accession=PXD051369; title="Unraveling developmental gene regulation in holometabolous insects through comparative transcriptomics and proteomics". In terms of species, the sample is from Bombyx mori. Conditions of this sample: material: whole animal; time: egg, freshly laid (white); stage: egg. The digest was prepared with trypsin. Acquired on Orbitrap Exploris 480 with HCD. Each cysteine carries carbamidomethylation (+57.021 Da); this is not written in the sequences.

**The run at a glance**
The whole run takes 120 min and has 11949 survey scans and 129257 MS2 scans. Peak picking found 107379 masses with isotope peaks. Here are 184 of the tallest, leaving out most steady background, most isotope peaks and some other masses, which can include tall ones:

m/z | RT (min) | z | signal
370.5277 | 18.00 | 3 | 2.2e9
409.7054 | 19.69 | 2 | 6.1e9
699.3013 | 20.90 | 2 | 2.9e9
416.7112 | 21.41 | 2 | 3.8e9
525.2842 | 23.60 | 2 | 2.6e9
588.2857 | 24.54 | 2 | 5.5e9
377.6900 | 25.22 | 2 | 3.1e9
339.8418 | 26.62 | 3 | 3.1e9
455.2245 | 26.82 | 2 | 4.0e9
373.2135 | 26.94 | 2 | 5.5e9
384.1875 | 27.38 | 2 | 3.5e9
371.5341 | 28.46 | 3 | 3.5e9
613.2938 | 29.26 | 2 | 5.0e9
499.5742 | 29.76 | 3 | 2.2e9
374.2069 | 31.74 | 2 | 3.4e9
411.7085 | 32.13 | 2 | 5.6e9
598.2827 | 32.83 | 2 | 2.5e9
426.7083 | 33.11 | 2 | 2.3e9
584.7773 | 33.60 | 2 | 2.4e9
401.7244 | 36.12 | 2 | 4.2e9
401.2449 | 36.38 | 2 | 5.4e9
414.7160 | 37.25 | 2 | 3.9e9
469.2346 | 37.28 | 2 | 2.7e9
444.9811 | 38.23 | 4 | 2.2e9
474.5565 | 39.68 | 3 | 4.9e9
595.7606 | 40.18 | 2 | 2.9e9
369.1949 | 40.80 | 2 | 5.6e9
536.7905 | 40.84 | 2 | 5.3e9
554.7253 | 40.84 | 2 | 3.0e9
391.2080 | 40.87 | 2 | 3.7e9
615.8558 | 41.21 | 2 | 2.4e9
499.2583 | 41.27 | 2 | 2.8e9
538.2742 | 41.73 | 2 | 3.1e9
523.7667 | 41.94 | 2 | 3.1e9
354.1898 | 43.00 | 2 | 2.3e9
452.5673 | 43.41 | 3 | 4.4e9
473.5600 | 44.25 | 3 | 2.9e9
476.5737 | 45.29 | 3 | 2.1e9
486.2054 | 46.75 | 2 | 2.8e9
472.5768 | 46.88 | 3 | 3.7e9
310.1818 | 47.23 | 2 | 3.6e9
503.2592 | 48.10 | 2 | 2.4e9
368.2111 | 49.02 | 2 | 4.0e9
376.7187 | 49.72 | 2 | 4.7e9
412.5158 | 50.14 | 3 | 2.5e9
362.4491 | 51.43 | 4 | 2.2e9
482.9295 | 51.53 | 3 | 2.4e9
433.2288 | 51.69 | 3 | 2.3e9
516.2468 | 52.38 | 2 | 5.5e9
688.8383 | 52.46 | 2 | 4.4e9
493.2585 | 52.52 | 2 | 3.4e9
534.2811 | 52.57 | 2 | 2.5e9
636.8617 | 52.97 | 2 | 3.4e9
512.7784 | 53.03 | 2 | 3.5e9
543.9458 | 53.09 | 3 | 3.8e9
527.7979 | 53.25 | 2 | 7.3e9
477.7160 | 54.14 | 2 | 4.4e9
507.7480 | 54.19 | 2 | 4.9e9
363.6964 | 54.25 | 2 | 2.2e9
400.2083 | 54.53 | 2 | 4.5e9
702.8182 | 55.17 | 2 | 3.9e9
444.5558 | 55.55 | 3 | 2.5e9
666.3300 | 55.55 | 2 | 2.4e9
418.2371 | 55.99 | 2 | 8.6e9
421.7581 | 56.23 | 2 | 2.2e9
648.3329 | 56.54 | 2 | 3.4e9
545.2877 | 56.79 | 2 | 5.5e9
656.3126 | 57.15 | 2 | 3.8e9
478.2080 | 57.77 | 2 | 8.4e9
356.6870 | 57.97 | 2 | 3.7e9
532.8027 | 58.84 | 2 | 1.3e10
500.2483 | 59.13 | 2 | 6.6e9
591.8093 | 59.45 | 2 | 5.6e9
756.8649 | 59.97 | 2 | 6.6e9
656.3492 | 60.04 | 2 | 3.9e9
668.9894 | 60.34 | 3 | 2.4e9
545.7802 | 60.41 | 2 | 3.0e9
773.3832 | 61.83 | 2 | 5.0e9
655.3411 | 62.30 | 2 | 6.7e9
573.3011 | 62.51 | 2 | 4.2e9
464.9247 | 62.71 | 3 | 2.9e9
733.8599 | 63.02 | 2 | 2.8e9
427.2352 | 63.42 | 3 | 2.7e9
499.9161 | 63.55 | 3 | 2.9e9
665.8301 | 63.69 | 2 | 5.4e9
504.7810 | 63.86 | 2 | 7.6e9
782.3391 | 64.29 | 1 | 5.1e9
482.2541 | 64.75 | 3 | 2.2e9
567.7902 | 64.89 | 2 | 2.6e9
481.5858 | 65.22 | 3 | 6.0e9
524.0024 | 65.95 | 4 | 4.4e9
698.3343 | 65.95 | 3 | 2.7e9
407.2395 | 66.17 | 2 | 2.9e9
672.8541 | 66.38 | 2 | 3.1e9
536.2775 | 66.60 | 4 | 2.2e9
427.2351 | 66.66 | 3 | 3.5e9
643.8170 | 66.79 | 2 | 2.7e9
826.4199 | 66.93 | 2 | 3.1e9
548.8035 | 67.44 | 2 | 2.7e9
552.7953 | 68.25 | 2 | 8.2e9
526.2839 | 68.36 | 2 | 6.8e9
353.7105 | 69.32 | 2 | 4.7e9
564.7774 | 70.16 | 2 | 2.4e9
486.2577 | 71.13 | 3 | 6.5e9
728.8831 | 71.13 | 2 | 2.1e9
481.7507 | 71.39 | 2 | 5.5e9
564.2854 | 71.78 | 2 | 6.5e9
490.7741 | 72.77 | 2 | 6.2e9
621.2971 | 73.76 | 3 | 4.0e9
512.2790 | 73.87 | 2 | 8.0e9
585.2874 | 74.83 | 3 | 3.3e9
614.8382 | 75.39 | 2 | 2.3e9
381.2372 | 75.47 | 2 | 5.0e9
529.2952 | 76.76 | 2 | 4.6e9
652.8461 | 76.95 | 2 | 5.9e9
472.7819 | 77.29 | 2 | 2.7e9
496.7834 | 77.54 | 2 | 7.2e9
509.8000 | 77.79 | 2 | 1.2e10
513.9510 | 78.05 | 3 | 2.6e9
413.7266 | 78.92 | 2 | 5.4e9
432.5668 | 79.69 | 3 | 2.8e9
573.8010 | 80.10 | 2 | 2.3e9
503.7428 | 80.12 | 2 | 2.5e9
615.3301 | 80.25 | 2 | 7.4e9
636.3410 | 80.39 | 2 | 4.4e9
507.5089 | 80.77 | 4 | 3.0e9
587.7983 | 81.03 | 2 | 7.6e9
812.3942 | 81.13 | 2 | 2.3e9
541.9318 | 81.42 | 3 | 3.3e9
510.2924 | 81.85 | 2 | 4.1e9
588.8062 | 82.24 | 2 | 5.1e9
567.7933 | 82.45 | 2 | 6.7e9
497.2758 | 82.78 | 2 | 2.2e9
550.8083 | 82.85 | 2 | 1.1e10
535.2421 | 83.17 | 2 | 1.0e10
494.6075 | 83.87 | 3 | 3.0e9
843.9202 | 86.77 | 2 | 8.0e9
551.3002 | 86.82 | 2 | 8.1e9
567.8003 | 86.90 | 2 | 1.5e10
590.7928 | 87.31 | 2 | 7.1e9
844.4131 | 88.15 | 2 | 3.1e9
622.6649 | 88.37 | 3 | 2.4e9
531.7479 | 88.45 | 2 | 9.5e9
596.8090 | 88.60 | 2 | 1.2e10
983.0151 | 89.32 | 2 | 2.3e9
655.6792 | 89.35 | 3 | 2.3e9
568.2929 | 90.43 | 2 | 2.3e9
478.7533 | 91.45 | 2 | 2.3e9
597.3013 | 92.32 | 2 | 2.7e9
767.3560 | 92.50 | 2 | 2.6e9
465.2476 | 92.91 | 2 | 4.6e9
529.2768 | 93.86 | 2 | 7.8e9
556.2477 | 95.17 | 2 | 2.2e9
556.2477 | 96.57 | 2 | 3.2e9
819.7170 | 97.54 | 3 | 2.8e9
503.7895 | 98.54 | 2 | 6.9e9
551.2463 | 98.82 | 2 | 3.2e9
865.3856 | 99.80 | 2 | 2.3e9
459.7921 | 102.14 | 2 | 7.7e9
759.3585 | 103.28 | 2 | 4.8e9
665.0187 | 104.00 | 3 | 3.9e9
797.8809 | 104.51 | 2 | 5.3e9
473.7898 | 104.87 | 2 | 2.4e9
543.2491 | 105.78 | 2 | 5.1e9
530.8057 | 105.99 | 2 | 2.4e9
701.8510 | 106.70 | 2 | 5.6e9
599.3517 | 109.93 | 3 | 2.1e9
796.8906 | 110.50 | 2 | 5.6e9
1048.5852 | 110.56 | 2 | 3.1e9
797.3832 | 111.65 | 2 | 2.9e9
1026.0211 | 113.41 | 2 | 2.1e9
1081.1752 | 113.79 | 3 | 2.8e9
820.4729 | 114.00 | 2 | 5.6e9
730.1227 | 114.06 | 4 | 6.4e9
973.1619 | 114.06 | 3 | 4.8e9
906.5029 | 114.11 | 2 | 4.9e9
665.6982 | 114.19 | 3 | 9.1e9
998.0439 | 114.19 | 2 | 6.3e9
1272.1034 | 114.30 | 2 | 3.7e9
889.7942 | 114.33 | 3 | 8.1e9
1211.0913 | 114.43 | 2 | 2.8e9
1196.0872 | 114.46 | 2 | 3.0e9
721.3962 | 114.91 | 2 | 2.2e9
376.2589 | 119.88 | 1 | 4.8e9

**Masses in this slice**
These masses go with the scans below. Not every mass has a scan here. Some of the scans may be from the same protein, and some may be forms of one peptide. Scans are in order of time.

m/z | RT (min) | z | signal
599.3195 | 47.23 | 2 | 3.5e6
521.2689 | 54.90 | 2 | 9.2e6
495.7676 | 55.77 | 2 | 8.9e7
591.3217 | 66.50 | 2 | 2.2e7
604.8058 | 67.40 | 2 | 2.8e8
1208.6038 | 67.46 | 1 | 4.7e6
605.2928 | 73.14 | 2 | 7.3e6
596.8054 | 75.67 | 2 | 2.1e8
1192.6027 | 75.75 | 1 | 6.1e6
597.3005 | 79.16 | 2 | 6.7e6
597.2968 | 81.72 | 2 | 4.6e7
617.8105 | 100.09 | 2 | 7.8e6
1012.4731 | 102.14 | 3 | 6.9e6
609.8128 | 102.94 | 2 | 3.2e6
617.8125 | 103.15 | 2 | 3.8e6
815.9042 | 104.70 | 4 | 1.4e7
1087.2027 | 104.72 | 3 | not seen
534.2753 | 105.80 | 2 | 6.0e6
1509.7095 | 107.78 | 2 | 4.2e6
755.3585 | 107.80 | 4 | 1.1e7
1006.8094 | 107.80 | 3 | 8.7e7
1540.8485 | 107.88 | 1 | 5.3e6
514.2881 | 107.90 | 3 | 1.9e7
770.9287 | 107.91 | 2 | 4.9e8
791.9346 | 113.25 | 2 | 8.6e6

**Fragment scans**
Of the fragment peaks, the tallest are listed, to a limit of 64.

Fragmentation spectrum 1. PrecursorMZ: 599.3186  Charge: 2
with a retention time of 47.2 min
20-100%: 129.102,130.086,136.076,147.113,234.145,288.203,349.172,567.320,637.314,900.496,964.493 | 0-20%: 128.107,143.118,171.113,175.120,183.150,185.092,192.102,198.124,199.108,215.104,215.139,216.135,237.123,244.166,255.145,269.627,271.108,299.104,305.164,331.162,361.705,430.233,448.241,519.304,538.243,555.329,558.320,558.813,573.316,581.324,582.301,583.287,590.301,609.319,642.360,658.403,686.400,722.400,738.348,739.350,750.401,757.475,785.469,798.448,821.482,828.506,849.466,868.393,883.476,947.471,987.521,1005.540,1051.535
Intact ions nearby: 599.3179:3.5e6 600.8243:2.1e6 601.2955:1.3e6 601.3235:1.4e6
Annotation:
* 129.10 = y_1-H2O+
* 130.09 = y_1-NH3+
* 147.11 = y_1+
* 215.10 = internal VD
* 216.14 = y_2-H2O+
* 234.15 = y_2+
* 331.16 = y_3-H2O+
* 349.17 = y_3+
* 430.23 = y_4-H2O+
* 448.24 = y_4+
* 538.24 = b_4+
* 567.32 = prec-CH4SO++
* 573.32 = b_5-CH4SO+
* 609.32 = a_5+
* 637.31 = b_5+
* 686.40 = b_6-CH4SO+
* 722.40 = a_6+
* 750.40 = b_6+
* 785.47 = b_7-CH4SO+
* 849.47 = b_7+
* 900.50 = b_8-CH4SO+
* 947.47 = b_8-NH3+
* 964.49 = b_8+
* 987.52 = b_9-CH4SO+
* 1051.54 = b_9+
Proposed peptide: RFSM[Oxidation]VIVDSK, near certain, 99%

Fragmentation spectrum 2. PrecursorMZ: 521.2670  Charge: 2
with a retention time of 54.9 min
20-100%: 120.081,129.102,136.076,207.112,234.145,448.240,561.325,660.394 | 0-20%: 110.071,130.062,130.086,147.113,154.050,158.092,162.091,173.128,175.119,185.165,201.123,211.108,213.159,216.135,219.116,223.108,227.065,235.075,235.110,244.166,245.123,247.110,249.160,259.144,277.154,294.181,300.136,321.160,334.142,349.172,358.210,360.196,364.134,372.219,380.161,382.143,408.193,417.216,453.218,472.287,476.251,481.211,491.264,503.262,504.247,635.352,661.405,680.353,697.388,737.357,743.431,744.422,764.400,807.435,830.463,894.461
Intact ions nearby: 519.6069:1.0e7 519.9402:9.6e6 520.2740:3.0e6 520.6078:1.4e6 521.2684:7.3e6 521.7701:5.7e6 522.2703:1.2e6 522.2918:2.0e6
Compared with scan 1, this peptide measures about 156.10 Da lighter. The peaks in common include that scan's y_1+, y_2+, y_3+ and y_4+. Shifted by that mass: scan 1's b_4+ to 382.14 (b_3+ here), b_5+ to 481.21 (b_4+ here).
Annotation:
* 120.08 = immonium F
* 129.10 = y_1-H2O+
* 130.09 = y_1-NH3+
* 147.11 = y_1+
* 185.17 = internal VI-CO
* 207.11 = a_2+
* 213.16 = internal VI
* 216.14 = y_2-H2O+
* 219.12 = internal M[Oxidation]V-CO
* 234.15 = y_2+
* 235.08 = internal SM[Oxidation]
* 235.11 = b_2+
* 247.11 = internal M[Oxidation]V
* 334.14 = internal SM[Oxidation]V
* 349.17 = y_3+
* 360.20 = internal M[Oxidation]VI
* 364.13 = b_3-H2O+
* 382.14 = b_3+
* 417.22 = b_4-CH4SO+
* 448.24 = y_4+
* 453.22 = a_4+
* 481.21 = b_4+
* 561.33 = y_5+
* 660.39 = y_6+
* 743.43 = y_7-CH4SO+
* 807.44 = y_7+
* 830.46 = y_8-CH4SO+
* 894.46 = y_8+
Proposed peptide: FSM[Oxidation]VIVDSK, near certain, 99%

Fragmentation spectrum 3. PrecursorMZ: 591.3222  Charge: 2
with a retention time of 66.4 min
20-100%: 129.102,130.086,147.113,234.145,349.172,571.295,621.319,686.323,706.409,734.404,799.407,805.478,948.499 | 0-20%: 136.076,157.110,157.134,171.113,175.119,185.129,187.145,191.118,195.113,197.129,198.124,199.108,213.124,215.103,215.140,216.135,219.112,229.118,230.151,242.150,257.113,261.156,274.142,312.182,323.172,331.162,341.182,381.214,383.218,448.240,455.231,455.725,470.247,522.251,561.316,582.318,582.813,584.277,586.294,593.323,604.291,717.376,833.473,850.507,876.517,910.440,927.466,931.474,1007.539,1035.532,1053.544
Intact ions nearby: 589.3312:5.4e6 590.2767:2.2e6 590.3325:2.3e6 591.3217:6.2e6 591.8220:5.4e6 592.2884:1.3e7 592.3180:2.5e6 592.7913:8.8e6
Against scan 1, the neutral mass is about 15.99 Da lighter. Recurring here: scan 1's y_1+, y_2+, y_3+ and y_4+. Moved by the same mass: scan 1's b_4+ to 522.25, b_5+ to 621.32, b_6+ to 734.40, b_7+ to 833.47, b_8+ to 948.50.
Annotation:
* 129.10 = y_1-H2O+
* 130.09 = y_1-NH3+
* 147.11 = y_1+
* 215.10 = internal VD
* 216.14 = y_2-H2O+
* 234.15 = y_2+
* 331.16 = y_3-H2O+
* 349.17 = y_3+
* 448.24 = y_4+
* 522.25 = b_4+
* 582.32 = prec-H2O++
* 582.81 = prec-NH3++
* 593.32 = a_5+
* 604.29 = b_5-NH3+
* 621.32 = b_5+
* 706.41 = a_6+
* 717.38 = b_6-NH3+
* 734.40 = b_6+
* 805.48 = a_7+
* 833.47 = b_7+
* 931.47 = b_8-NH3+
* 948.50 = b_8+
* 1007.54 = a_9+
* 1035.53 = b_9+
Proposed peptide: RFSMVIVDSK, near certain, 99%

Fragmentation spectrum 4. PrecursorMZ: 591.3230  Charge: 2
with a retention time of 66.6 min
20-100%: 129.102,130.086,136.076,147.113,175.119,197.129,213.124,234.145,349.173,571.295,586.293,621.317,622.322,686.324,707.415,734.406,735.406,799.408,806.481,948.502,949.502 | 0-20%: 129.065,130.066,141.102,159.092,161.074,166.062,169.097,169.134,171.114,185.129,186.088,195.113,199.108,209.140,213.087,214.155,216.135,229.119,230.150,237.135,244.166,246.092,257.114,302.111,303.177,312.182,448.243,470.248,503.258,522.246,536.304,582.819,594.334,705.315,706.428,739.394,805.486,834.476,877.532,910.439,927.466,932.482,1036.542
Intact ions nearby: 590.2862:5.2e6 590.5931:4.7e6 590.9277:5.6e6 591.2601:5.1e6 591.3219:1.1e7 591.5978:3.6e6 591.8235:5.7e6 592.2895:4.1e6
Same precursor as scan 3 and at about the same time. Shared peaks include scan 3's b_4+, b_5+, b_6+, b_8+, y_1+, y_2+, y_3+ and y_4+.
Annotation:
* 129.10 = y_1-H2O+
* 130.09 = y_1-NH3+
* 147.11 = y_1+
* 216.14 = y_2-H2O+
* 234.15 = y_2+
* 349.17 = y_3+
* 448.24 = y_4+
* 522.25 = b_4+
* 621.32 = b_5+
* 734.41 = b_6+
* 948.50 = b_8+
Proposed peptide: RFSMVIVDSK, near certain, 99%

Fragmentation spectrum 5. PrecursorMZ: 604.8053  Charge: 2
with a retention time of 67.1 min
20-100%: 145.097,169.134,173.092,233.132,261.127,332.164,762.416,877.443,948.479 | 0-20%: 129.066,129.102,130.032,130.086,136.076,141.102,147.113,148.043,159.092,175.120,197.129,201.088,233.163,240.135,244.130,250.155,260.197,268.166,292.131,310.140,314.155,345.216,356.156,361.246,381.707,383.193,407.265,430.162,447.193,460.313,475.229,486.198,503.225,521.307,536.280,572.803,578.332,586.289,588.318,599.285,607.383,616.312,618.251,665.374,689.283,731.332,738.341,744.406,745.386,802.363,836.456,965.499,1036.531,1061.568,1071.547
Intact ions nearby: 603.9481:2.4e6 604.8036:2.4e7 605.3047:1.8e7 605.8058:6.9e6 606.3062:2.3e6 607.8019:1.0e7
Annotation:
* 129.10 = y_1-H2O+
* 130.09 = y_1-NH3+
* 147.11 = y_1+
* 197.13 = b_2-CH4SO+
* 233.13 = a_2+
* 260.20 = y_2+
* 261.13 = b_2+
* 268.17 = b_3-CH4SO+
* 314.16 = b_3-H2O+
* 332.16 = b_3+
* 356.16 = internal PSGN
* 381.71 = y_7++
* 383.19 = b_4-CH4SO+
* 407.27 = y_3+
* 447.19 = b_4+
* 503.23 = internal PSGNF
* 521.31 = y_4+
* 572.80 = prec-CH4SO++
* 578.33 = y_5+
* 616.31 = internal PSGNFI
* 665.37 = y_6+
* 738.34 = b_8-CH4SO+
* 744.41 = y_7-H2O+
* 745.39 = y_7-NH3+
* 762.42 = y_7+
* 877.44 = y_8+
* 948.48 = y_9+
* 1061.57 = y_10+
Proposed peptide: M[Oxidation]LADPSGNFIK, near certain, 99%
Likely interfering peptide: TAAENDFVTLK (2+, m/z 604.81): b_2+ 173.09, b_3+ 244.13, y_3+ 361.25, y_4+ 460.31, y_5+ 607.38, y_7+ 836.46, y_8+ 965.50, y_9+ 1036.53

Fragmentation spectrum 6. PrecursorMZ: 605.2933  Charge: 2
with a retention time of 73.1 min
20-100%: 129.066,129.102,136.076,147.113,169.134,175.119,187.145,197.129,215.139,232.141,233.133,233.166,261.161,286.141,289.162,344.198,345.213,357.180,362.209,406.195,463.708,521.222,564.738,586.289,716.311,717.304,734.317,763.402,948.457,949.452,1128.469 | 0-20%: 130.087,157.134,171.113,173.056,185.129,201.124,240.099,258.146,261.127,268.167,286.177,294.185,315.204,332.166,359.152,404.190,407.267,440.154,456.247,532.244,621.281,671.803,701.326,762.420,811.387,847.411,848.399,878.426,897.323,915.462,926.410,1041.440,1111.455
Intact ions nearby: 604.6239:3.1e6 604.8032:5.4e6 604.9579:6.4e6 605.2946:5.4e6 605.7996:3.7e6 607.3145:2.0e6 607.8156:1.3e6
Compared with scan 5, this peptide measures about 0.98 Da heavier. Recurring here: that scan's b_2+, b_3+, y_1+ and y_3+. Moved by the same mass: that scan's y_7+ to 763.40, y_8+ to 878.43, y_9+ to 949.45.
Annotation:
* 129.10 = y_1-H2O+
* 130.09 = y_1-NH3+
* 147.11 = y_1+
* 197.13 = b_2-CH4SO+
* 233.13 = a_2+
* 261.13 = b_2+
* 268.17 = b_3-CH4SO+
* 332.17 = b_3+
* 407.27 = y_3+
* 763.40 = y_7+
* 878.43 = y_8+
* 949.45 = y_9+
Proposed peptide: M[Oxidation]LADPSGN[Deamidated]FIK, very likely, 90%

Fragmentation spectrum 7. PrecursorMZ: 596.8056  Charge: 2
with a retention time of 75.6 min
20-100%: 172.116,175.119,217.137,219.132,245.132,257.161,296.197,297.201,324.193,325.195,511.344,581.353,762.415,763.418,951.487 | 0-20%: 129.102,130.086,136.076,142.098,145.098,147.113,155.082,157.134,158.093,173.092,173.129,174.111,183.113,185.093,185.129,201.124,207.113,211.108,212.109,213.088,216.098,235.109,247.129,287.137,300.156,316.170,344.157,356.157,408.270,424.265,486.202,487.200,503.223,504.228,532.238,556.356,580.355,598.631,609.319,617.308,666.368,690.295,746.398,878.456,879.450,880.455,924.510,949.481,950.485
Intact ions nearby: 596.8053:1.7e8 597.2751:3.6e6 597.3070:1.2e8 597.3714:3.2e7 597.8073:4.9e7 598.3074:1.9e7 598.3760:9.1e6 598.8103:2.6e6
Relative to scan 5, this peptide measures about 16.00 Da lighter. Recurring here: scan 5's y_1+ and y_7+. Moved by the same mass: scan 5's b_2+ to 245.13, b_3+ to 316.17.
Annotation:
* 129.10 = y_1-H2O+
* 130.09 = y_1-NH3+
* 147.11 = y_1+
* 217.14 = a_2+
* 245.13 = b_2+
* 316.17 = b_3+
* 762.42 = y_7+
Proposed peptide: MLADPSGNFIK, very likely, 90%

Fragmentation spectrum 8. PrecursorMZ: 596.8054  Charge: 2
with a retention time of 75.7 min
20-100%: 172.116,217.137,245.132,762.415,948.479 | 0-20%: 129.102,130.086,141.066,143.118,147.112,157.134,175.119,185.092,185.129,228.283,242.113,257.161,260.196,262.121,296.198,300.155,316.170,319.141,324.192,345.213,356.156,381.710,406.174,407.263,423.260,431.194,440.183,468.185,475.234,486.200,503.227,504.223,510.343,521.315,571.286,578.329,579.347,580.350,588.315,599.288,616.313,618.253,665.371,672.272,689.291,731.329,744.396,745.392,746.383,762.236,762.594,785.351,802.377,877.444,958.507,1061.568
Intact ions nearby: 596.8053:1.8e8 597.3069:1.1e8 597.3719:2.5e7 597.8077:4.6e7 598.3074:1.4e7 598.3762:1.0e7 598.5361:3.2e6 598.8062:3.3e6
The same precursor as scan 7 and at about the same time. Shared peaks include scan 7's b_2+, b_3+, y_1+ and y_7+.
Annotation:
* 129.10 = y_1-H2O+
* 130.09 = y_1-NH3+
* 147.11 = y_1+
* 157.13 = internal LA-CO
* 185.09 = internal PS
* 185.13 = internal LA
* 217.14 = a_2+
* 242.11 = internal PSG
* 245.13 = b_2+
* 260.20 = y_2+
* 262.12 = internal NF
* 300.16 = internal LAD
* 316.17 = b_3+
* 319.14 = internal GNF
* 356.16 = internal PSGN
* 381.71 = y_7++
* 406.17 = internal SGNF
* 407.26 = y_3+
* 431.19 = b_4+
* 503.23 = internal PSGNF
* 521.32 = y_4+
* 578.33 = y_5+
* 616.31 = internal PSGNFI
* 665.37 = y_6+
* 744.40 = y_7-H2O+
* 745.39 = y_7-NH3+
* 762.42 = y_7+
* 877.44 = y_8+
* 948.48 = y_9+
* 1061.57 = y_10+
Proposed peptide: MLADPSGNFIK, near certain, 99%

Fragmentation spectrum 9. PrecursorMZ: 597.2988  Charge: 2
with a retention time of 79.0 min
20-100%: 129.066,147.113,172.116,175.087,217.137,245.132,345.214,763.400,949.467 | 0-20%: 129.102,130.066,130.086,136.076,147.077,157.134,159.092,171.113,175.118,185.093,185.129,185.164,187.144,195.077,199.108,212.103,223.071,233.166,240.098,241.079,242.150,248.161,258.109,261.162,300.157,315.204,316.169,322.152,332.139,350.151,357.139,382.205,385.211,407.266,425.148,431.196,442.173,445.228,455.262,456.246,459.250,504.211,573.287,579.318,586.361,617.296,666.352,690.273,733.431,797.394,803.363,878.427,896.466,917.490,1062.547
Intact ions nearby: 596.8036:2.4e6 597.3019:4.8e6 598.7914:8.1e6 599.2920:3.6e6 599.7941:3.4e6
Compared with scan 7, this peptide measures about 0.99 Da heavier. Recurring here: scan 7's b_2+, b_3+ and y_1+. Moved by the same mass: that scan's y_7+ to 763.40.
Annotation:
* 129.10 = y_1-H2O+
* 130.09 = y_1-NH3+
* 147.11 = y_1+
* 217.14 = a_2+
* 245.13 = b_2+
* 300.16 = internal LAD
* 316.17 = b_3+
* 357.14 = internal DPSG
* 382.21 = y_7++
* 407.27 = y_3+
* 431.20 = b_4+
* 504.21 = internal PSGN[Deamidated]F
* 579.32 = y_5+
* 617.30 = internal PSGN[Deamidated]FI
* 666.35 = y_6+
* 763.40 = y_7+
* 878.43 = y_8+
* 949.47 = y_9+
* 1062.55 = y_10+
Proposed peptide: MLADPSGN[Deamidated]FIK, very likely, 95%

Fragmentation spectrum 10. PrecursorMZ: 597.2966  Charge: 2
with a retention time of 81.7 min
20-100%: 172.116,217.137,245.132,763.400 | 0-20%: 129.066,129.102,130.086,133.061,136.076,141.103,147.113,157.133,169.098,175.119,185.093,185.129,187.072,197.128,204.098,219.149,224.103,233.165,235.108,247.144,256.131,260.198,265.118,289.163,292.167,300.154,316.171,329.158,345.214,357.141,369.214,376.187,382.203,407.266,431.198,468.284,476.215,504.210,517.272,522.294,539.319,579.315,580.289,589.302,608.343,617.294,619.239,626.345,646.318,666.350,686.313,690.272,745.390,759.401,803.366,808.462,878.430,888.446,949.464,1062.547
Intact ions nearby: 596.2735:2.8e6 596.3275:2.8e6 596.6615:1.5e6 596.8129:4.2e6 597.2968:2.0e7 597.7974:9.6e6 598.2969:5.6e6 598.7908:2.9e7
The same precursor as scan 9, but 3 min later. Shared peaks include that scan's y_3+, y_5+, y_6+, y_7+, y_7++, y_8+, y_9+ and y_10+.
Annotation:
* 129.10 = y_1-H2O+
* 130.09 = y_1-NH3+
* 147.11 = y_1+
* 157.13 = internal LA-CO
* 185.09 = internal PS
* 185.13 = internal LA
* 187.07 = internal AD
* 217.14 = a_2+
* 245.13 = b_2+
* 260.20 = y_2+
* 300.15 = internal LAD
* 316.17 = b_3+
* 357.14 = internal DPSG
* 376.19 = internal N[Deamidated]FI
* 382.20 = y_7++
* 407.27 = y_3+
* 431.20 = b_4+
* 504.21 = internal PSGN[Deamidated]F
* 522.29 = y_4+
* 579.32 = y_5+
* 617.29 = internal PSGN[Deamidated]FI
* 666.35 = y_6+
* 745.39 = y_7-H2O+
* 763.40 = y_7+
* 878.43 = y_8+
* 949.46 = y_9+
* 1062.55 = y_10+
Proposed peptide: MLADPSGN[Deamidated]FIK, near certain, 99%

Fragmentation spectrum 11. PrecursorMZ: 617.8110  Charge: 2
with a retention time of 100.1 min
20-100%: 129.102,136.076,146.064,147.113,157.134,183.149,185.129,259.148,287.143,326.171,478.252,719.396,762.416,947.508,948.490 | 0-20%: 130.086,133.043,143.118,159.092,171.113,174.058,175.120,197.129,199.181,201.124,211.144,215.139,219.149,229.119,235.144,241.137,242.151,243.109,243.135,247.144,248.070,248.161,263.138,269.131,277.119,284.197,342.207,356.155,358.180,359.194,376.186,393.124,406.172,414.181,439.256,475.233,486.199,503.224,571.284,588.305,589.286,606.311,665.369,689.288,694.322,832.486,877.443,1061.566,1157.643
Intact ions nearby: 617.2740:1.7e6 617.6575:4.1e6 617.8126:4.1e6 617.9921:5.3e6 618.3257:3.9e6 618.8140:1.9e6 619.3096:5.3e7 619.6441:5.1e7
Compared with scan 5, the neutral mass is about 26.01 Da heavier. Recurring here: that scan's y_1+, y_6+, y_7+, y_8+ and y_10+. Shifted by that mass: scan 5's b_2+ to 287.14, b_3+ to 358.18.
Annotation:
* 129.10 = y_1-H2O+
* 130.09 = y_1-NH3+
* 146.06 = a_1+
* 147.11 = y_1+
* 174.06 = b_1+
* 259.15 = a_2+
* 269.13 = b_2-H2O+
* 287.14 = b_2+
* 356.16 = internal PSGN
* 358.18 = b_3+
* 406.17 = internal SGNF
* 503.22 = internal PSGNF
* 665.37 = y_6+
* 762.42 = y_7+
* 877.44 = y_8+
* 1061.57 = y_10+
Proposed peptide: [Delta:H(2)C(2)]-M[Oxidation]LADPSGNFIK, very likely, 90%

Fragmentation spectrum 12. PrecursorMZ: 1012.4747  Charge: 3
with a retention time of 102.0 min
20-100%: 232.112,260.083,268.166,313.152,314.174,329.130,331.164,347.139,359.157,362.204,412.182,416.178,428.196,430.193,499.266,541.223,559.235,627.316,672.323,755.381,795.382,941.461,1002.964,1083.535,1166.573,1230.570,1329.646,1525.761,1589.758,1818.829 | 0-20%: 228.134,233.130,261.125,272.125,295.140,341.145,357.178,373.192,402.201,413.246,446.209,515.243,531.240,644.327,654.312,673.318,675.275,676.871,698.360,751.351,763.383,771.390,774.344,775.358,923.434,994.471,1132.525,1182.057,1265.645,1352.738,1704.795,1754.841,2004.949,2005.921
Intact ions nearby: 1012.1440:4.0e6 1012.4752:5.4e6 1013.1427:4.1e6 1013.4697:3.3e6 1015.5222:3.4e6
Annotation:
* 228.13 = internal GVA
* 233.13 = internal PY-CO
* 261.13 = internal PY
* 272.13 = internal DGV
* 314.17 = internal AEI
* 329.13 = internal CVS-H2O
* 331.16 = a_4+
* 341.15 = b_4-H2O+
* 347.14 = internal CVS
* 357.18 = internal GVAE
* 359.16 = b_4+
* 362.20 = y_3+
* 373.19 = internal IVC
* 402.20 = a_5+
* 412.18 = b_5-H2O+
* 416.18 = internal SVND
* 430.19 = b_5+
* 446.21 = internal VCVS
* 499.27 = y_4+
* 531.24 = a_6+
* 541.22 = b_6-H2O+
* 559.24 = b_6+
* 627.32 = y_5+
* 644.33 = a_7+
* 654.31 = b_7-H2O+
* 672.32 = b_7+
* 698.36 = y_6+
* 755.38 = y_7+
* 763.38 = y_14-CH4SO++
* 771.39 = b_8+
* 795.38 = y_14++
* 941.46 = y_8+
* 1002.96 = y_18++
* 1083.54 = y_10+
* 1132.53 = y_20++
* 1166.57 = y_11-CH4SO+
* 1182.06 = y_21++
* 1230.57 = y_11+
* 1265.65 = y_12-CH4SO+
* 1329.65 = y_12+
* 1525.76 = y_14-CH4SO+
* 1589.76 = y_14+
* 1704.80 = y_15+
* 1818.83 = y_16+
* 2004.95 = y_18+
Proposed peptide: SDGVAEIVCVSVNDPYVM[Oxidation]AAWGAQHNTK at M+1, near certain, 99%

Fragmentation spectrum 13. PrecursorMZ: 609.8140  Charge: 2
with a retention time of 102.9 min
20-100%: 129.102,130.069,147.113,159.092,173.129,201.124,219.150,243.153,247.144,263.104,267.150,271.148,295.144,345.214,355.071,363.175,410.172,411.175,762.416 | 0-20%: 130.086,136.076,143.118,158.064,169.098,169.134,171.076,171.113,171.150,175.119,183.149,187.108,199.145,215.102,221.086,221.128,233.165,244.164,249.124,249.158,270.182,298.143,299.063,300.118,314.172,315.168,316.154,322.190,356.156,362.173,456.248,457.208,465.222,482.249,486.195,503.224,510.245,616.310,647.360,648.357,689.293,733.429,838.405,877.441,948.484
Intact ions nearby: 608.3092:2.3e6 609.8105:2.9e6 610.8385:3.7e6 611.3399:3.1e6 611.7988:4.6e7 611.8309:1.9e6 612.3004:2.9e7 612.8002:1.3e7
Compared with scan 11, the neutral mass is about 15.99 Da lighter. Recurring here: that scan's y_1+, y_7+ and y_8+. Moved by the same mass: that scan's b_1+ to 158.06, b_2+ to 271.15.
Annotation:
* 129.10 = y_1-H2O+
* 130.07 = a_1+
* 130.09 = y_1-NH3+
* 147.11 = y_1+
* 158.06 = b_1+
* 243.15 = a_2+
* 271.15 = b_2+
* 300.12 = internal DPS
* 356.16 = internal PSGN
* 457.21 = b_4+
* 503.22 = internal PSGNF
* 616.31 = internal PSGNFI
* 762.42 = y_7+
* 877.44 = y_8+
* 948.48 = y_9+
Proposed peptide: [Delta:H(2)C(2)]-MLADPSGNFIK, very likely, 85%

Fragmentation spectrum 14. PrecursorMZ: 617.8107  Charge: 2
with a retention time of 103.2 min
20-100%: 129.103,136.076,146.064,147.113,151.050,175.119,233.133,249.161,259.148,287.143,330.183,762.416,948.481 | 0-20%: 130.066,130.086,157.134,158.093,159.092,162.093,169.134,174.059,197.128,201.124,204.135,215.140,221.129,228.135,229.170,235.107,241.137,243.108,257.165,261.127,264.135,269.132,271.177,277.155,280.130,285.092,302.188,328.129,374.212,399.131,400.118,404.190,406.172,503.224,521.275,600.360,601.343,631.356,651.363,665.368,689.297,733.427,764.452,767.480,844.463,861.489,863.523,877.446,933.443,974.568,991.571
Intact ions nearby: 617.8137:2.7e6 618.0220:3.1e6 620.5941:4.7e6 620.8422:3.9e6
Against scan 7, the neutral mass is about 42.01 Da heavier. Recurring here: that scan's y_1+ and y_7+. Moved by the same mass: scan 7's b_2+ to 287.14.
Annotation:
* 129.10 = y_1-H2O+
* 130.09 = y_1-NH3+
* 146.06 = a_1+
* 147.11 = y_1+
* 174.06 = b_1+
* 259.15 = a_2+
* 269.13 = b_2-H2O+
* 287.14 = b_2+
* 330.18 = a_3+
* 406.17 = internal SGNF
* 503.22 = internal PSGNF
* 665.37 = y_6+
* 762.42 = y_7+
* 877.45 = y_8+
* 948.48 = y_9+
Proposed peptide: [Acetyl]-MLADPSGNFIK, very likely, 85%

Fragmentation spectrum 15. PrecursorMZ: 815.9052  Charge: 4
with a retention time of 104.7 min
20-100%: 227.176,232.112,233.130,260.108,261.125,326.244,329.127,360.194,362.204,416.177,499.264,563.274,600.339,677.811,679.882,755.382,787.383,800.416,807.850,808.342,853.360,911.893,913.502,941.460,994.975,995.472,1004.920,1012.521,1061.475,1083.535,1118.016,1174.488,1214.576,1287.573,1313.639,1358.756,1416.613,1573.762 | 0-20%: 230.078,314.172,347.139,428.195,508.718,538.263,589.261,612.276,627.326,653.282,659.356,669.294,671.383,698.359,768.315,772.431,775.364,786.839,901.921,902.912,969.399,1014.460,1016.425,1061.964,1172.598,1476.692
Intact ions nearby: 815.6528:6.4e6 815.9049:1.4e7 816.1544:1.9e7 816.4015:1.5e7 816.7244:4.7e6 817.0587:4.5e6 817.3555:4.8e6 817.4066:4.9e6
Annotation:
* 230.08 = internal ND
* 232.11 = internal VC-CO
* 233.13 = internal PY-CO
* 260.11 = internal VC
* 261.13 = internal PY
* 314.17 = internal AEI
* 329.13 = internal CVS-H2O
* 347.14 = internal CVS
* 360.19 = internal PYV
* 362.20 = y_3+
* 416.18 = internal SVND
* 499.26 = y_4+
* 600.34 = b_6+
* 627.33 = y_5+
* 698.36 = y_6+
* 755.38 = y_7+
* 787.38 = y_14++
* 800.42 = b_8+
* 901.92 = y_16++
* 913.50 = b_9+
* 941.46 = y_8+
* 994.98 = y_18++
* 995.47 = y_9-NH3+
* 1083.54 = y_10+
* 1172.60 = b_11+
* 1214.58 = y_11+
* 1313.64 = y_12+
* 1573.76 = y_14+
Proposed peptide: LKSDGVAEIVCVSVNDPYVMAAWGAQHNTK at M+1, near certain, 99%

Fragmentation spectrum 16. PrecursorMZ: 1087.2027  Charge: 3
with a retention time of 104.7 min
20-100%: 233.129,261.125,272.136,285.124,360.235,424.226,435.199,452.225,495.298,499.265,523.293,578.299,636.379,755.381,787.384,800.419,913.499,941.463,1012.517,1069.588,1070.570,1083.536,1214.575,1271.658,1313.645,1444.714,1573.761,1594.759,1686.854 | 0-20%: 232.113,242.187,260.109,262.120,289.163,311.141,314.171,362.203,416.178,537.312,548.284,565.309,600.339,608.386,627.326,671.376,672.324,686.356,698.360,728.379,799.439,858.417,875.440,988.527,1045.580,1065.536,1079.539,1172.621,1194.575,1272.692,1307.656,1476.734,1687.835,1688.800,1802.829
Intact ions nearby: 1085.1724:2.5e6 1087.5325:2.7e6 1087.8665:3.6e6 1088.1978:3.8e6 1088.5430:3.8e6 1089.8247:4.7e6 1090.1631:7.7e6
Annotation:
* 242.19 = b_2+
* 314.17 = internal AEI
* 362.20 = y_3+
* 416.18 = internal SVND
* 499.27 = y_4+
* 578.30 = b_11-NH3++
* 600.34 = b_6+
* 627.33 = y_5+
* 671.38 = b_7+
* 698.36 = y_6+
* 755.38 = y_7+
* 787.38 = y_14++
* 800.42 = b_8+
* 913.50 = b_9+
* 941.46 = y_8+
* 1065.54 = y_10-H2O+
* 1083.54 = y_10+
* 1214.58 = y_11+
* 1271.66 = b_12+
* 1313.65 = y_12+
* 1573.76 = y_14+
* 1686.85 = b_16+
* 1688.80 = y_15+
* 1802.83 = y_16+
Proposed peptide: LKSDGVAEIVCVSVNDPYVMAAWGAQHNTK, near certain, 99%

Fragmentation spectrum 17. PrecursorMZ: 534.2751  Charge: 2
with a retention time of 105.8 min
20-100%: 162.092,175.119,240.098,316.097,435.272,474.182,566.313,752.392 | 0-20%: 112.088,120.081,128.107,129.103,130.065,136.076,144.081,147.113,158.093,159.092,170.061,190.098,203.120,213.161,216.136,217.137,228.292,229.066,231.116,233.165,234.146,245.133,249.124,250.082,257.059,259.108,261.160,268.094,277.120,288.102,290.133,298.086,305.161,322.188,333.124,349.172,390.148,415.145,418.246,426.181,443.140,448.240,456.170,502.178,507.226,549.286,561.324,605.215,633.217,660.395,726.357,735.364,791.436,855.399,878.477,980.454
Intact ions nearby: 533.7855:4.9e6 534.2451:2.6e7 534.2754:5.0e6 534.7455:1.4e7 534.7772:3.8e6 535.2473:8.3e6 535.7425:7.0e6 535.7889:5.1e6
Against scan 2, the neutral mass is about 26.02 Da heavier. The peaks in common include that scan's y_1+, y_2+, y_3+, y_4+, y_5+ and y_6+. Shifted by that mass: that scan's b_4+ to 507.23.
Annotation:
* 120.08 = immonium F
* 129.10 = y_1-H2O+
* 147.11 = y_1+
* 162.09 = a_1+
* 216.14 = y_2-H2O+
* 234.15 = y_2+
* 249.12 = a_2+
* 259.11 = b_2-H2O+
* 277.12 = b_2+
* 322.19 = y_6-NH3++
* 349.17 = y_3+
* 390.15 = b_3-H2O+
* 448.24 = y_4+
* 507.23 = b_4+
* 561.32 = y_5+
* 660.40 = y_6+
* 791.44 = y_7+
* 878.48 = y_8+
Proposed peptide: [Acetyl]-FSMVIVDSK, very likely, 85%

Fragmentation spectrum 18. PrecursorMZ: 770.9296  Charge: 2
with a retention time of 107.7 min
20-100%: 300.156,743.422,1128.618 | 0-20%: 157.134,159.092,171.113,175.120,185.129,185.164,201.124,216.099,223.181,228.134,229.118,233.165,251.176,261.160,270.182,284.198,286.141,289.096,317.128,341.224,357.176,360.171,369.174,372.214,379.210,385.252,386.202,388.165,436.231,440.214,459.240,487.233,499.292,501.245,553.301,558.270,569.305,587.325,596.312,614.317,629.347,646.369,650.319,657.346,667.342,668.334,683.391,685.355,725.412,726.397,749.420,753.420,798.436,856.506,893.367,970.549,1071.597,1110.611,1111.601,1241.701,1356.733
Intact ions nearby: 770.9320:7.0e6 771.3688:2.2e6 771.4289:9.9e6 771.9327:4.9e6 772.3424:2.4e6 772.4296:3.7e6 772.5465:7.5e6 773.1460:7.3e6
Annotation:
* 157.13 = a_2+
* 171.11 = internal LG
* 175.12 = y_1+
* 185.13 = b_2+
* 201.12 = internal LD-CO
* 216.10 = internal TN
* 228.13 = internal NL
* 229.12 = internal LD
* 286.14 = internal DLG
* 300.16 = b_3+
* 372.21 = y_7++
* 379.21 = y_3+
* 386.20 = internal LGTN
* 436.23 = y_4+
* 553.30 = b_6-H2O+
* 569.31 = internal PPLGGF
* 629.35 = y_6-NH3+
* 646.37 = y_6+
* 667.34 = b_7-H2O+
* 685.36 = b_7+
* 726.40 = y_7-NH3+
* 743.42 = y_7+
* 798.44 = b_8+
* 856.51 = y_8+
* 970.55 = y_9+
* 1071.60 = y_10+
* 1110.61 = y_11-H2O+
* 1111.60 = y_11-NH3+
* 1128.62 = y_11+
* 1241.70 = y_12+
* 1356.73 = y_13+
Proposed peptide: ALDLGTNLPPLGGFR, near certain, 99%

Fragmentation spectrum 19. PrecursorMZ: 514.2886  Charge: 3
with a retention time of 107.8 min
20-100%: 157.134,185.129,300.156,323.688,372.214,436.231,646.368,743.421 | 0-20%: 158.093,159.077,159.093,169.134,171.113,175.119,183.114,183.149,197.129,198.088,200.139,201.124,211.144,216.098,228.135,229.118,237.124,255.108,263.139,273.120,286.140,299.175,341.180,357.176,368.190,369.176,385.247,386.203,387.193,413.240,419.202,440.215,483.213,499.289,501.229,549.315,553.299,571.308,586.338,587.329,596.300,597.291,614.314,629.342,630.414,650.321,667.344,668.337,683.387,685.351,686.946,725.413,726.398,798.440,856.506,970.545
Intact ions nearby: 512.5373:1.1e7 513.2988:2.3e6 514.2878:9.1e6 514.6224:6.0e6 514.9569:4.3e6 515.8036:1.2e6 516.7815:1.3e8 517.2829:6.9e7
The same neutral mass as scan 18, at another charge and at about the same time. The peaks in common include scan 18's b_8+, y_1+, y_4+, y_6+, y_7+, y_7++, y_8+ and y_9+.
Annotation:
* 157.13 = a_2+
* 158.09 = y_1-NH3+
* 159.08 = internal GT
* 171.11 = internal LG
* 175.12 = y_1+
* 183.15 = internal LP-CO
* 185.13 = b_2+
* 198.09 = internal TN-H2O
* 200.14 = internal NL-CO
* 201.12 = internal LD-CO
* 211.14 = internal LP
* 216.10 = internal TN
* 228.14 = internal NL
* 229.12 = internal LD
* 255.11 = internal GTN-H2O
* 273.12 = internal GTN
* 286.14 = internal DLG
* 300.16 = b_3+
* 323.69 = y_6++
* 372.21 = y_7++
* 385.25 = a_4+
* 386.20 = internal LGTN
* 413.24 = b_4+
* 419.20 = y_4-NH3+
* 436.23 = y_4+
* 549.32 = y_5+
* 553.30 = b_6-H2O+
* 571.31 = b_6+
* 629.34 = y_6-NH3+
* 646.37 = y_6+
* 667.34 = b_7-H2O+
* 685.35 = b_7+
* 726.40 = y_7-NH3+
* 743.42 = y_7+
* 798.44 = b_8+
* 856.51 = y_8+
* 970.55 = y_9+
Proposed peptide: ALDLGTNLPPLGGFR, near certain, 99%

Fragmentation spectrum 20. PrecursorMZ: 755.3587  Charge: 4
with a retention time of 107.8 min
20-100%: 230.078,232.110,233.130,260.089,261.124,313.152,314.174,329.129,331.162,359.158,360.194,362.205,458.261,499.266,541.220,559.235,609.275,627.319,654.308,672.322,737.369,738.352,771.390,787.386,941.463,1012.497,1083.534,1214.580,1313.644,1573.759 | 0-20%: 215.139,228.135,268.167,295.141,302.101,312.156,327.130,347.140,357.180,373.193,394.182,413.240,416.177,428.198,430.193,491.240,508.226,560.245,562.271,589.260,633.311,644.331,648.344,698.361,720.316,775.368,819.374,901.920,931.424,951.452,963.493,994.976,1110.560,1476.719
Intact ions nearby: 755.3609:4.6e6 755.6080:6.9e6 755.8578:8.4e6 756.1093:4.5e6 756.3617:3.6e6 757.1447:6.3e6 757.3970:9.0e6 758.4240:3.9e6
Relative to scan 16, this peptide measures about 241.18 Da lighter. Shared peaks include that scan's y_5+, y_6+, y_8+, y_10+, y_11+, y_12+, y_14+ and y_14++. Moved by the same mass: that scan's b_6+ to 359.16 (b_4+ here), b_7+ to 430.19 (b_5+ here), b_8+ to 559.24 (b_6+ here), b_9+ to 672.32 (b_7+ here).
Annotation:
* 228.14 = internal GVA
* 230.08 = internal ND
* 233.13 = internal PY-CO
* 260.09 = b_3+
* 261.12 = internal PY
* 314.17 = internal AEI
* 327.13 = internal NDP
* 329.13 = internal CVS-H2O
* 331.16 = a_4+
* 347.14 = internal CVS
* 357.18 = internal GVAE
* 359.16 = b_4+
* 360.19 = internal PYV
* 362.21 = y_3+
* 373.19 = internal IVC
* 394.18 = internal YVM
* 413.24 = internal VAEI
* 416.18 = internal SVND
* 430.19 = b_5+
* 499.27 = y_4+
* 541.22 = b_6-H2O+
* 559.24 = b_6+
* 562.27 = internal PYVMA
* 627.32 = y_5+
* 633.31 = internal PYVMAA
* 644.33 = a_7+
* 654.31 = b_7-H2O+
* 672.32 = b_7+
* 698.36 = y_6+
* 737.37 = y_7-H2O+
* 738.35 = y_7-NH3+
* 771.39 = b_8+
* 787.39 = y_14++
* 901.92 = y_16++
* 931.42 = b_9+
* 941.46 = y_8+
* 951.45 = y_17++
* 994.98 = y_18++
* 1012.50 = y_9+
* 1083.53 = y_10+
* 1214.58 = y_11+
* 1313.64 = y_12+
* 1476.72 = y_13+
* 1573.76 = y_14+
Proposed peptide: SDGVAEIVCVSVNDPYVMAAWGAQHNTK, near certain, 99%

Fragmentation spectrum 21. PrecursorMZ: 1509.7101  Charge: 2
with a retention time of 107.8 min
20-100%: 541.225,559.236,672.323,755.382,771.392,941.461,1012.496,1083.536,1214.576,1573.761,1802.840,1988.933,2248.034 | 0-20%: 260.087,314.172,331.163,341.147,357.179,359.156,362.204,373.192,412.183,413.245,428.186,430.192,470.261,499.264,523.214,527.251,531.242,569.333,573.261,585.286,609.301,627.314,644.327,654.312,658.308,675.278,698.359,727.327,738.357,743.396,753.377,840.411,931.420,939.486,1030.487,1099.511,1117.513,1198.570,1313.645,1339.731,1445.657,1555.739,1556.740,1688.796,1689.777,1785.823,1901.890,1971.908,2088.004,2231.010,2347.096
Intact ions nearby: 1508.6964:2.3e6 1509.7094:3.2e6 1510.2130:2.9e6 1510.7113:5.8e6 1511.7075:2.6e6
Same neutral mass as scan 20, in a different charge state and at about the same time. The peaks in common include scan 20's y_4+, y_6+, y_8+, y_9+, y_10+, y_11+, y_12+ and y_14+.
Annotation:
* 260.09 = b_3+
* 314.17 = internal AEI
* 331.16 = a_4+
* 341.15 = b_4-H2O+
* 357.18 = internal GVAE
* 359.16 = b_4+
* 362.20 = y_3+
* 373.19 = internal IVC
* 412.18 = b_5-H2O+
* 430.19 = b_5+
* 499.26 = y_4+
* 531.24 = a_6+
* 541.23 = b_6-H2O+
* 559.24 = b_6+
* 644.33 = a_7+
* 654.31 = b_7-H2O+
* 672.32 = b_7+
* 698.36 = y_6+
* 738.36 = y_7-NH3+
* 743.40 = a_8+
* 753.38 = b_8-H2O+
* 755.38 = y_7+
* 771.39 = b_8+
* 931.42 = b_9+
* 941.46 = y_8+
* 1012.50 = y_9+
* 1030.49 = b_10+
* 1083.54 = y_10+
* 1099.51 = b_11-H2O+
* 1117.51 = b_11+
* 1198.57 = b_12-H2O+
* 1214.58 = y_11+
* 1313.65 = y_12+
* 1445.66 = b_14+
* 1555.74 = y_14-H2O+
* 1556.74 = y_14-NH3+
* 1573.76 = y_14+
* 1688.80 = y_15+
* 1785.82 = y_16-NH3+
* 1802.84 = y_16+
* 1901.89 = y_17+
* 1971.91 = y_18-NH3+
* 1988.93 = y_18+
* 2088.00 = y_19+
* 2231.01 = y_20-NH3+
* 2248.03 = y_20+
* 2347.10 = y_21+
Proposed peptide: SDGVAEIVCVSVNDPYVMAAWGAQHNTK, near certain, 99%

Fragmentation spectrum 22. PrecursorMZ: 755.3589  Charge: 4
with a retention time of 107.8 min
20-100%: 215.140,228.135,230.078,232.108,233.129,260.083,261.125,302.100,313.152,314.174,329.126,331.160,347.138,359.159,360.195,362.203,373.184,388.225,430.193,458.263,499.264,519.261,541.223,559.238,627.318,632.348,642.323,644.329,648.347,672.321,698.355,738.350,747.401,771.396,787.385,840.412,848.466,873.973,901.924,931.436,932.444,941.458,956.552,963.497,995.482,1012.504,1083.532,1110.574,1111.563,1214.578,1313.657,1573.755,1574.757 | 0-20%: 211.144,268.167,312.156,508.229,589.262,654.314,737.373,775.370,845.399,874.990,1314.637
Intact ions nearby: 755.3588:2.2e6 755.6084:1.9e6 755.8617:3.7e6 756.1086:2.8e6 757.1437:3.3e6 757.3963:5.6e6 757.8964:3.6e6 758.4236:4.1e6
Same precursor as scan 20 and at about the same time. Recurring here: scan 20's y_8+, y_9+, y_10+, y_11+, y_12+, y_14+, y_14++ and y_16++.
Annotation:
* 228.14 = internal GVA
* 230.08 = internal ND
* 233.13 = internal PY-CO
* 260.08 = b_3+
* 261.13 = internal PY
* 314.17 = internal AEI
* 329.13 = internal CVS-H2O
* 331.16 = a_4+
* 347.14 = internal CVS
* 359.16 = b_4+
* 360.20 = internal PYV
* 362.20 = y_3+
* 430.19 = b_5+
* 499.26 = y_4+
* 541.22 = b_6-H2O+
* 559.24 = b_6+
* 627.32 = y_5+
* 644.33 = a_7+
* 654.31 = b_7-H2O+
* 672.32 = b_7+
* 698.36 = y_6+
* 737.37 = y_7-H2O+
* 738.35 = y_7-NH3+
* 771.40 = b_8+
* 787.39 = y_14++
* 901.92 = y_16++
* 931.44 = b_9+
* 941.46 = y_8+
* 995.48 = y_9-NH3+
* 1012.50 = y_9+
* 1083.53 = y_10+
* 1214.58 = y_11+
* 1313.66 = y_12+
* 1573.76 = y_14+
* 1574.76 = y_14+ 13C
Proposed peptide: SDGVAEIVCVSVNDPYVMAAWGAQHNTK, near certain, 99%
Likely interfering peptide: GEDVFDTVLMATGR (2+, m/z 755.87): b_3+ 302.10, y_6+ 648.35, y_8+ 848.47, y_9+ 963.50

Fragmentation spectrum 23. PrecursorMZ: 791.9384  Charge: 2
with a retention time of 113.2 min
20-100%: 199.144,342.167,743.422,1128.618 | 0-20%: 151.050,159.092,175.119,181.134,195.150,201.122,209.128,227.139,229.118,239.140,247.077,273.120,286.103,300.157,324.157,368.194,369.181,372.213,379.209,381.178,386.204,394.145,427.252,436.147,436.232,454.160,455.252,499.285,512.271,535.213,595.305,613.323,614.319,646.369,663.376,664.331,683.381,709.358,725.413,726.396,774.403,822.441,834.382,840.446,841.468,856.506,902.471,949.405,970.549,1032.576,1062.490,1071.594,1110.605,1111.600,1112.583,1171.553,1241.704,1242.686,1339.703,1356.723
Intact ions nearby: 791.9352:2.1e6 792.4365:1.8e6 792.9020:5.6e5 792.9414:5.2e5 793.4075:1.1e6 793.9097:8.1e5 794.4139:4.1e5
Relative to scan 18, this peptide measures about 42.02 Da heavier. Recurring here: that scan's y_7+, y_7++, y_8+, y_9+, y_10+, y_11+, y_12+ and y_13+. Moved by the same mass: that scan's b_2+ to 227.14, b_3+ to 342.17, b_8+ to 840.45.
Annotation:
* 175.12 = y_1+
* 199.14 = a_2+
* 201.12 = internal LD-CO
* 209.13 = b_2-H2O+
* 227.14 = b_2+
* 229.12 = internal LD
* 273.12 = internal GTN
* 324.16 = b_3-H2O+
* 342.17 = b_3+
* 372.21 = y_7++
* 379.21 = y_3+
* 386.20 = internal LGTN
* 436.23 = y_4+
* 455.25 = b_4+
* 512.27 = b_5+
* 595.31 = b_6-H2O+
* 613.32 = b_6+
* 646.37 = y_6+
* 709.36 = b_7-H2O+
* 726.40 = y_7-NH3+
* 743.42 = y_7+
* 822.44 = b_8-H2O+
* 840.45 = b_8+
* 856.51 = y_8+
* 970.55 = y_9+
* 1071.59 = y_10+
* 1110.61 = y_11-H2O+
* 1111.60 = y_11-NH3+
* 1128.62 = y_11+
* 1241.70 = y_12+
* 1339.70 = y_13-NH3+
* 1356.72 = y_13+
Proposed peptide: [Acetyl]-ALDLGTNLPPLGGFR, very likely, 85%

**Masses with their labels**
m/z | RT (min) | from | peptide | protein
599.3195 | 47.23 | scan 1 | RFSM[Oxidation]VIVDSK | Peroxiredoxin-5 (Q1HQ45)
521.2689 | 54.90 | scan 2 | FSM[Oxidation]VIVDSK | Peroxiredoxin-5 (Q1HQ45)
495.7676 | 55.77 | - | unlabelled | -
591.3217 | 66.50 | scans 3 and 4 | RFSMVIVDSK | Peroxiredoxin-5 (Q1HQ45)
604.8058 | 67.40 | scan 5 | M[Oxidation]LADPSGNFIK | Peroxiredoxin-5 (Q1HQ45)
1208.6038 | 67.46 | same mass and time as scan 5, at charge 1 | M[Oxidation]LADPSGNFIK | Peroxiredoxin-5 (Q1HQ45)
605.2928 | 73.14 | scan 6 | M[Oxidation]LADPSGN[Deamidated]FIK | Peroxiredoxin-5 (Q1HQ45)
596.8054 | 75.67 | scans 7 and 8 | MLADPSGNFIK | Peroxiredoxin-5 (Q1HQ45)
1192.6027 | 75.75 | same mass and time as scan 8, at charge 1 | MLADPSGNFIK | Peroxiredoxin-5 (Q1HQ45)
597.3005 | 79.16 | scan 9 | MLADPSGN[Deamidated]FIK | Peroxiredoxin-5 (Q1HQ45)
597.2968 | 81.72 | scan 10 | MLADPSGN[Deamidated]FIK | Peroxiredoxin-5 (Q1HQ45)
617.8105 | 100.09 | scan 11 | [Delta:H(2)C(2)]-M[Oxidation]LADPSGNFIK | Peroxiredoxin-5 (Q1HQ45)
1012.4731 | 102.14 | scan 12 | SDGVAEIVCVSVNDPYVM[Oxidation]AAWGAQHNTK at M+1 | Peroxiredoxin-5 (Q1HQ45)
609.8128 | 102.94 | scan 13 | [Delta:H(2)C(2)]-MLADPSGNFIK | Peroxiredoxin-5 (Q1HQ45)
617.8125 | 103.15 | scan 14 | [Acetyl]-MLADPSGNFIK | Peroxiredoxin-5 (Q1HQ45)
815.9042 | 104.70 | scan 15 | LKSDGVAEIVCVSVNDPYVMAAWGAQHNTK at M+1 | Peroxiredoxin-5 (Q1HQ45)
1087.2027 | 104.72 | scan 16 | LKSDGVAEIVCVSVNDPYVMAAWGAQHNTK | Peroxiredoxin-5 (Q1HQ45)
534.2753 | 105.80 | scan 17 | [Acetyl]-FSMVIVDSK | Peroxiredoxin-5 (Q1HQ45)
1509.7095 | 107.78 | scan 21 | SDGVAEIVCVSVNDPYVMAAWGAQHNTK | Peroxiredoxin-5 (Q1HQ45)
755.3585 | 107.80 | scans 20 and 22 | SDGVAEIVCVSVNDPYVMAAWGAQHNTK | Peroxiredoxin-5 (Q1HQ45)
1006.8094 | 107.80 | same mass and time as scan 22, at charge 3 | SDGVAEIVCVSVNDPYVMAAWGAQHNTK | Peroxiredoxin-5 (Q1HQ45)
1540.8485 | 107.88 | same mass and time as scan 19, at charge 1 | ALDLGTNLPPLGGFR | Peroxiredoxin-5 (Q1HQ45)
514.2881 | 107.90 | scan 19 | ALDLGTNLPPLGGFR | Peroxiredoxin-5 (Q1HQ45)
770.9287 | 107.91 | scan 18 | ALDLGTNLPPLGGFR | Peroxiredoxin-5 (Q1HQ45)
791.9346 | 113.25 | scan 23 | [Acetyl]-ALDLGTNLPPLGGFR | Peroxiredoxin-5 (Q1HQ45)

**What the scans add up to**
- Scans 1, 2, 3, 4, 5, 6, 7, 8, 9, 10, 11, 12, 13, 14, 15, 16, 17, 18, 19, 20, 21, 22 and 23: 6 peptides of Peroxiredoxin-5 (732921, Q1HQ45). These scans cover residues 93-122, 127-152 and 155-164 of its 188 residues.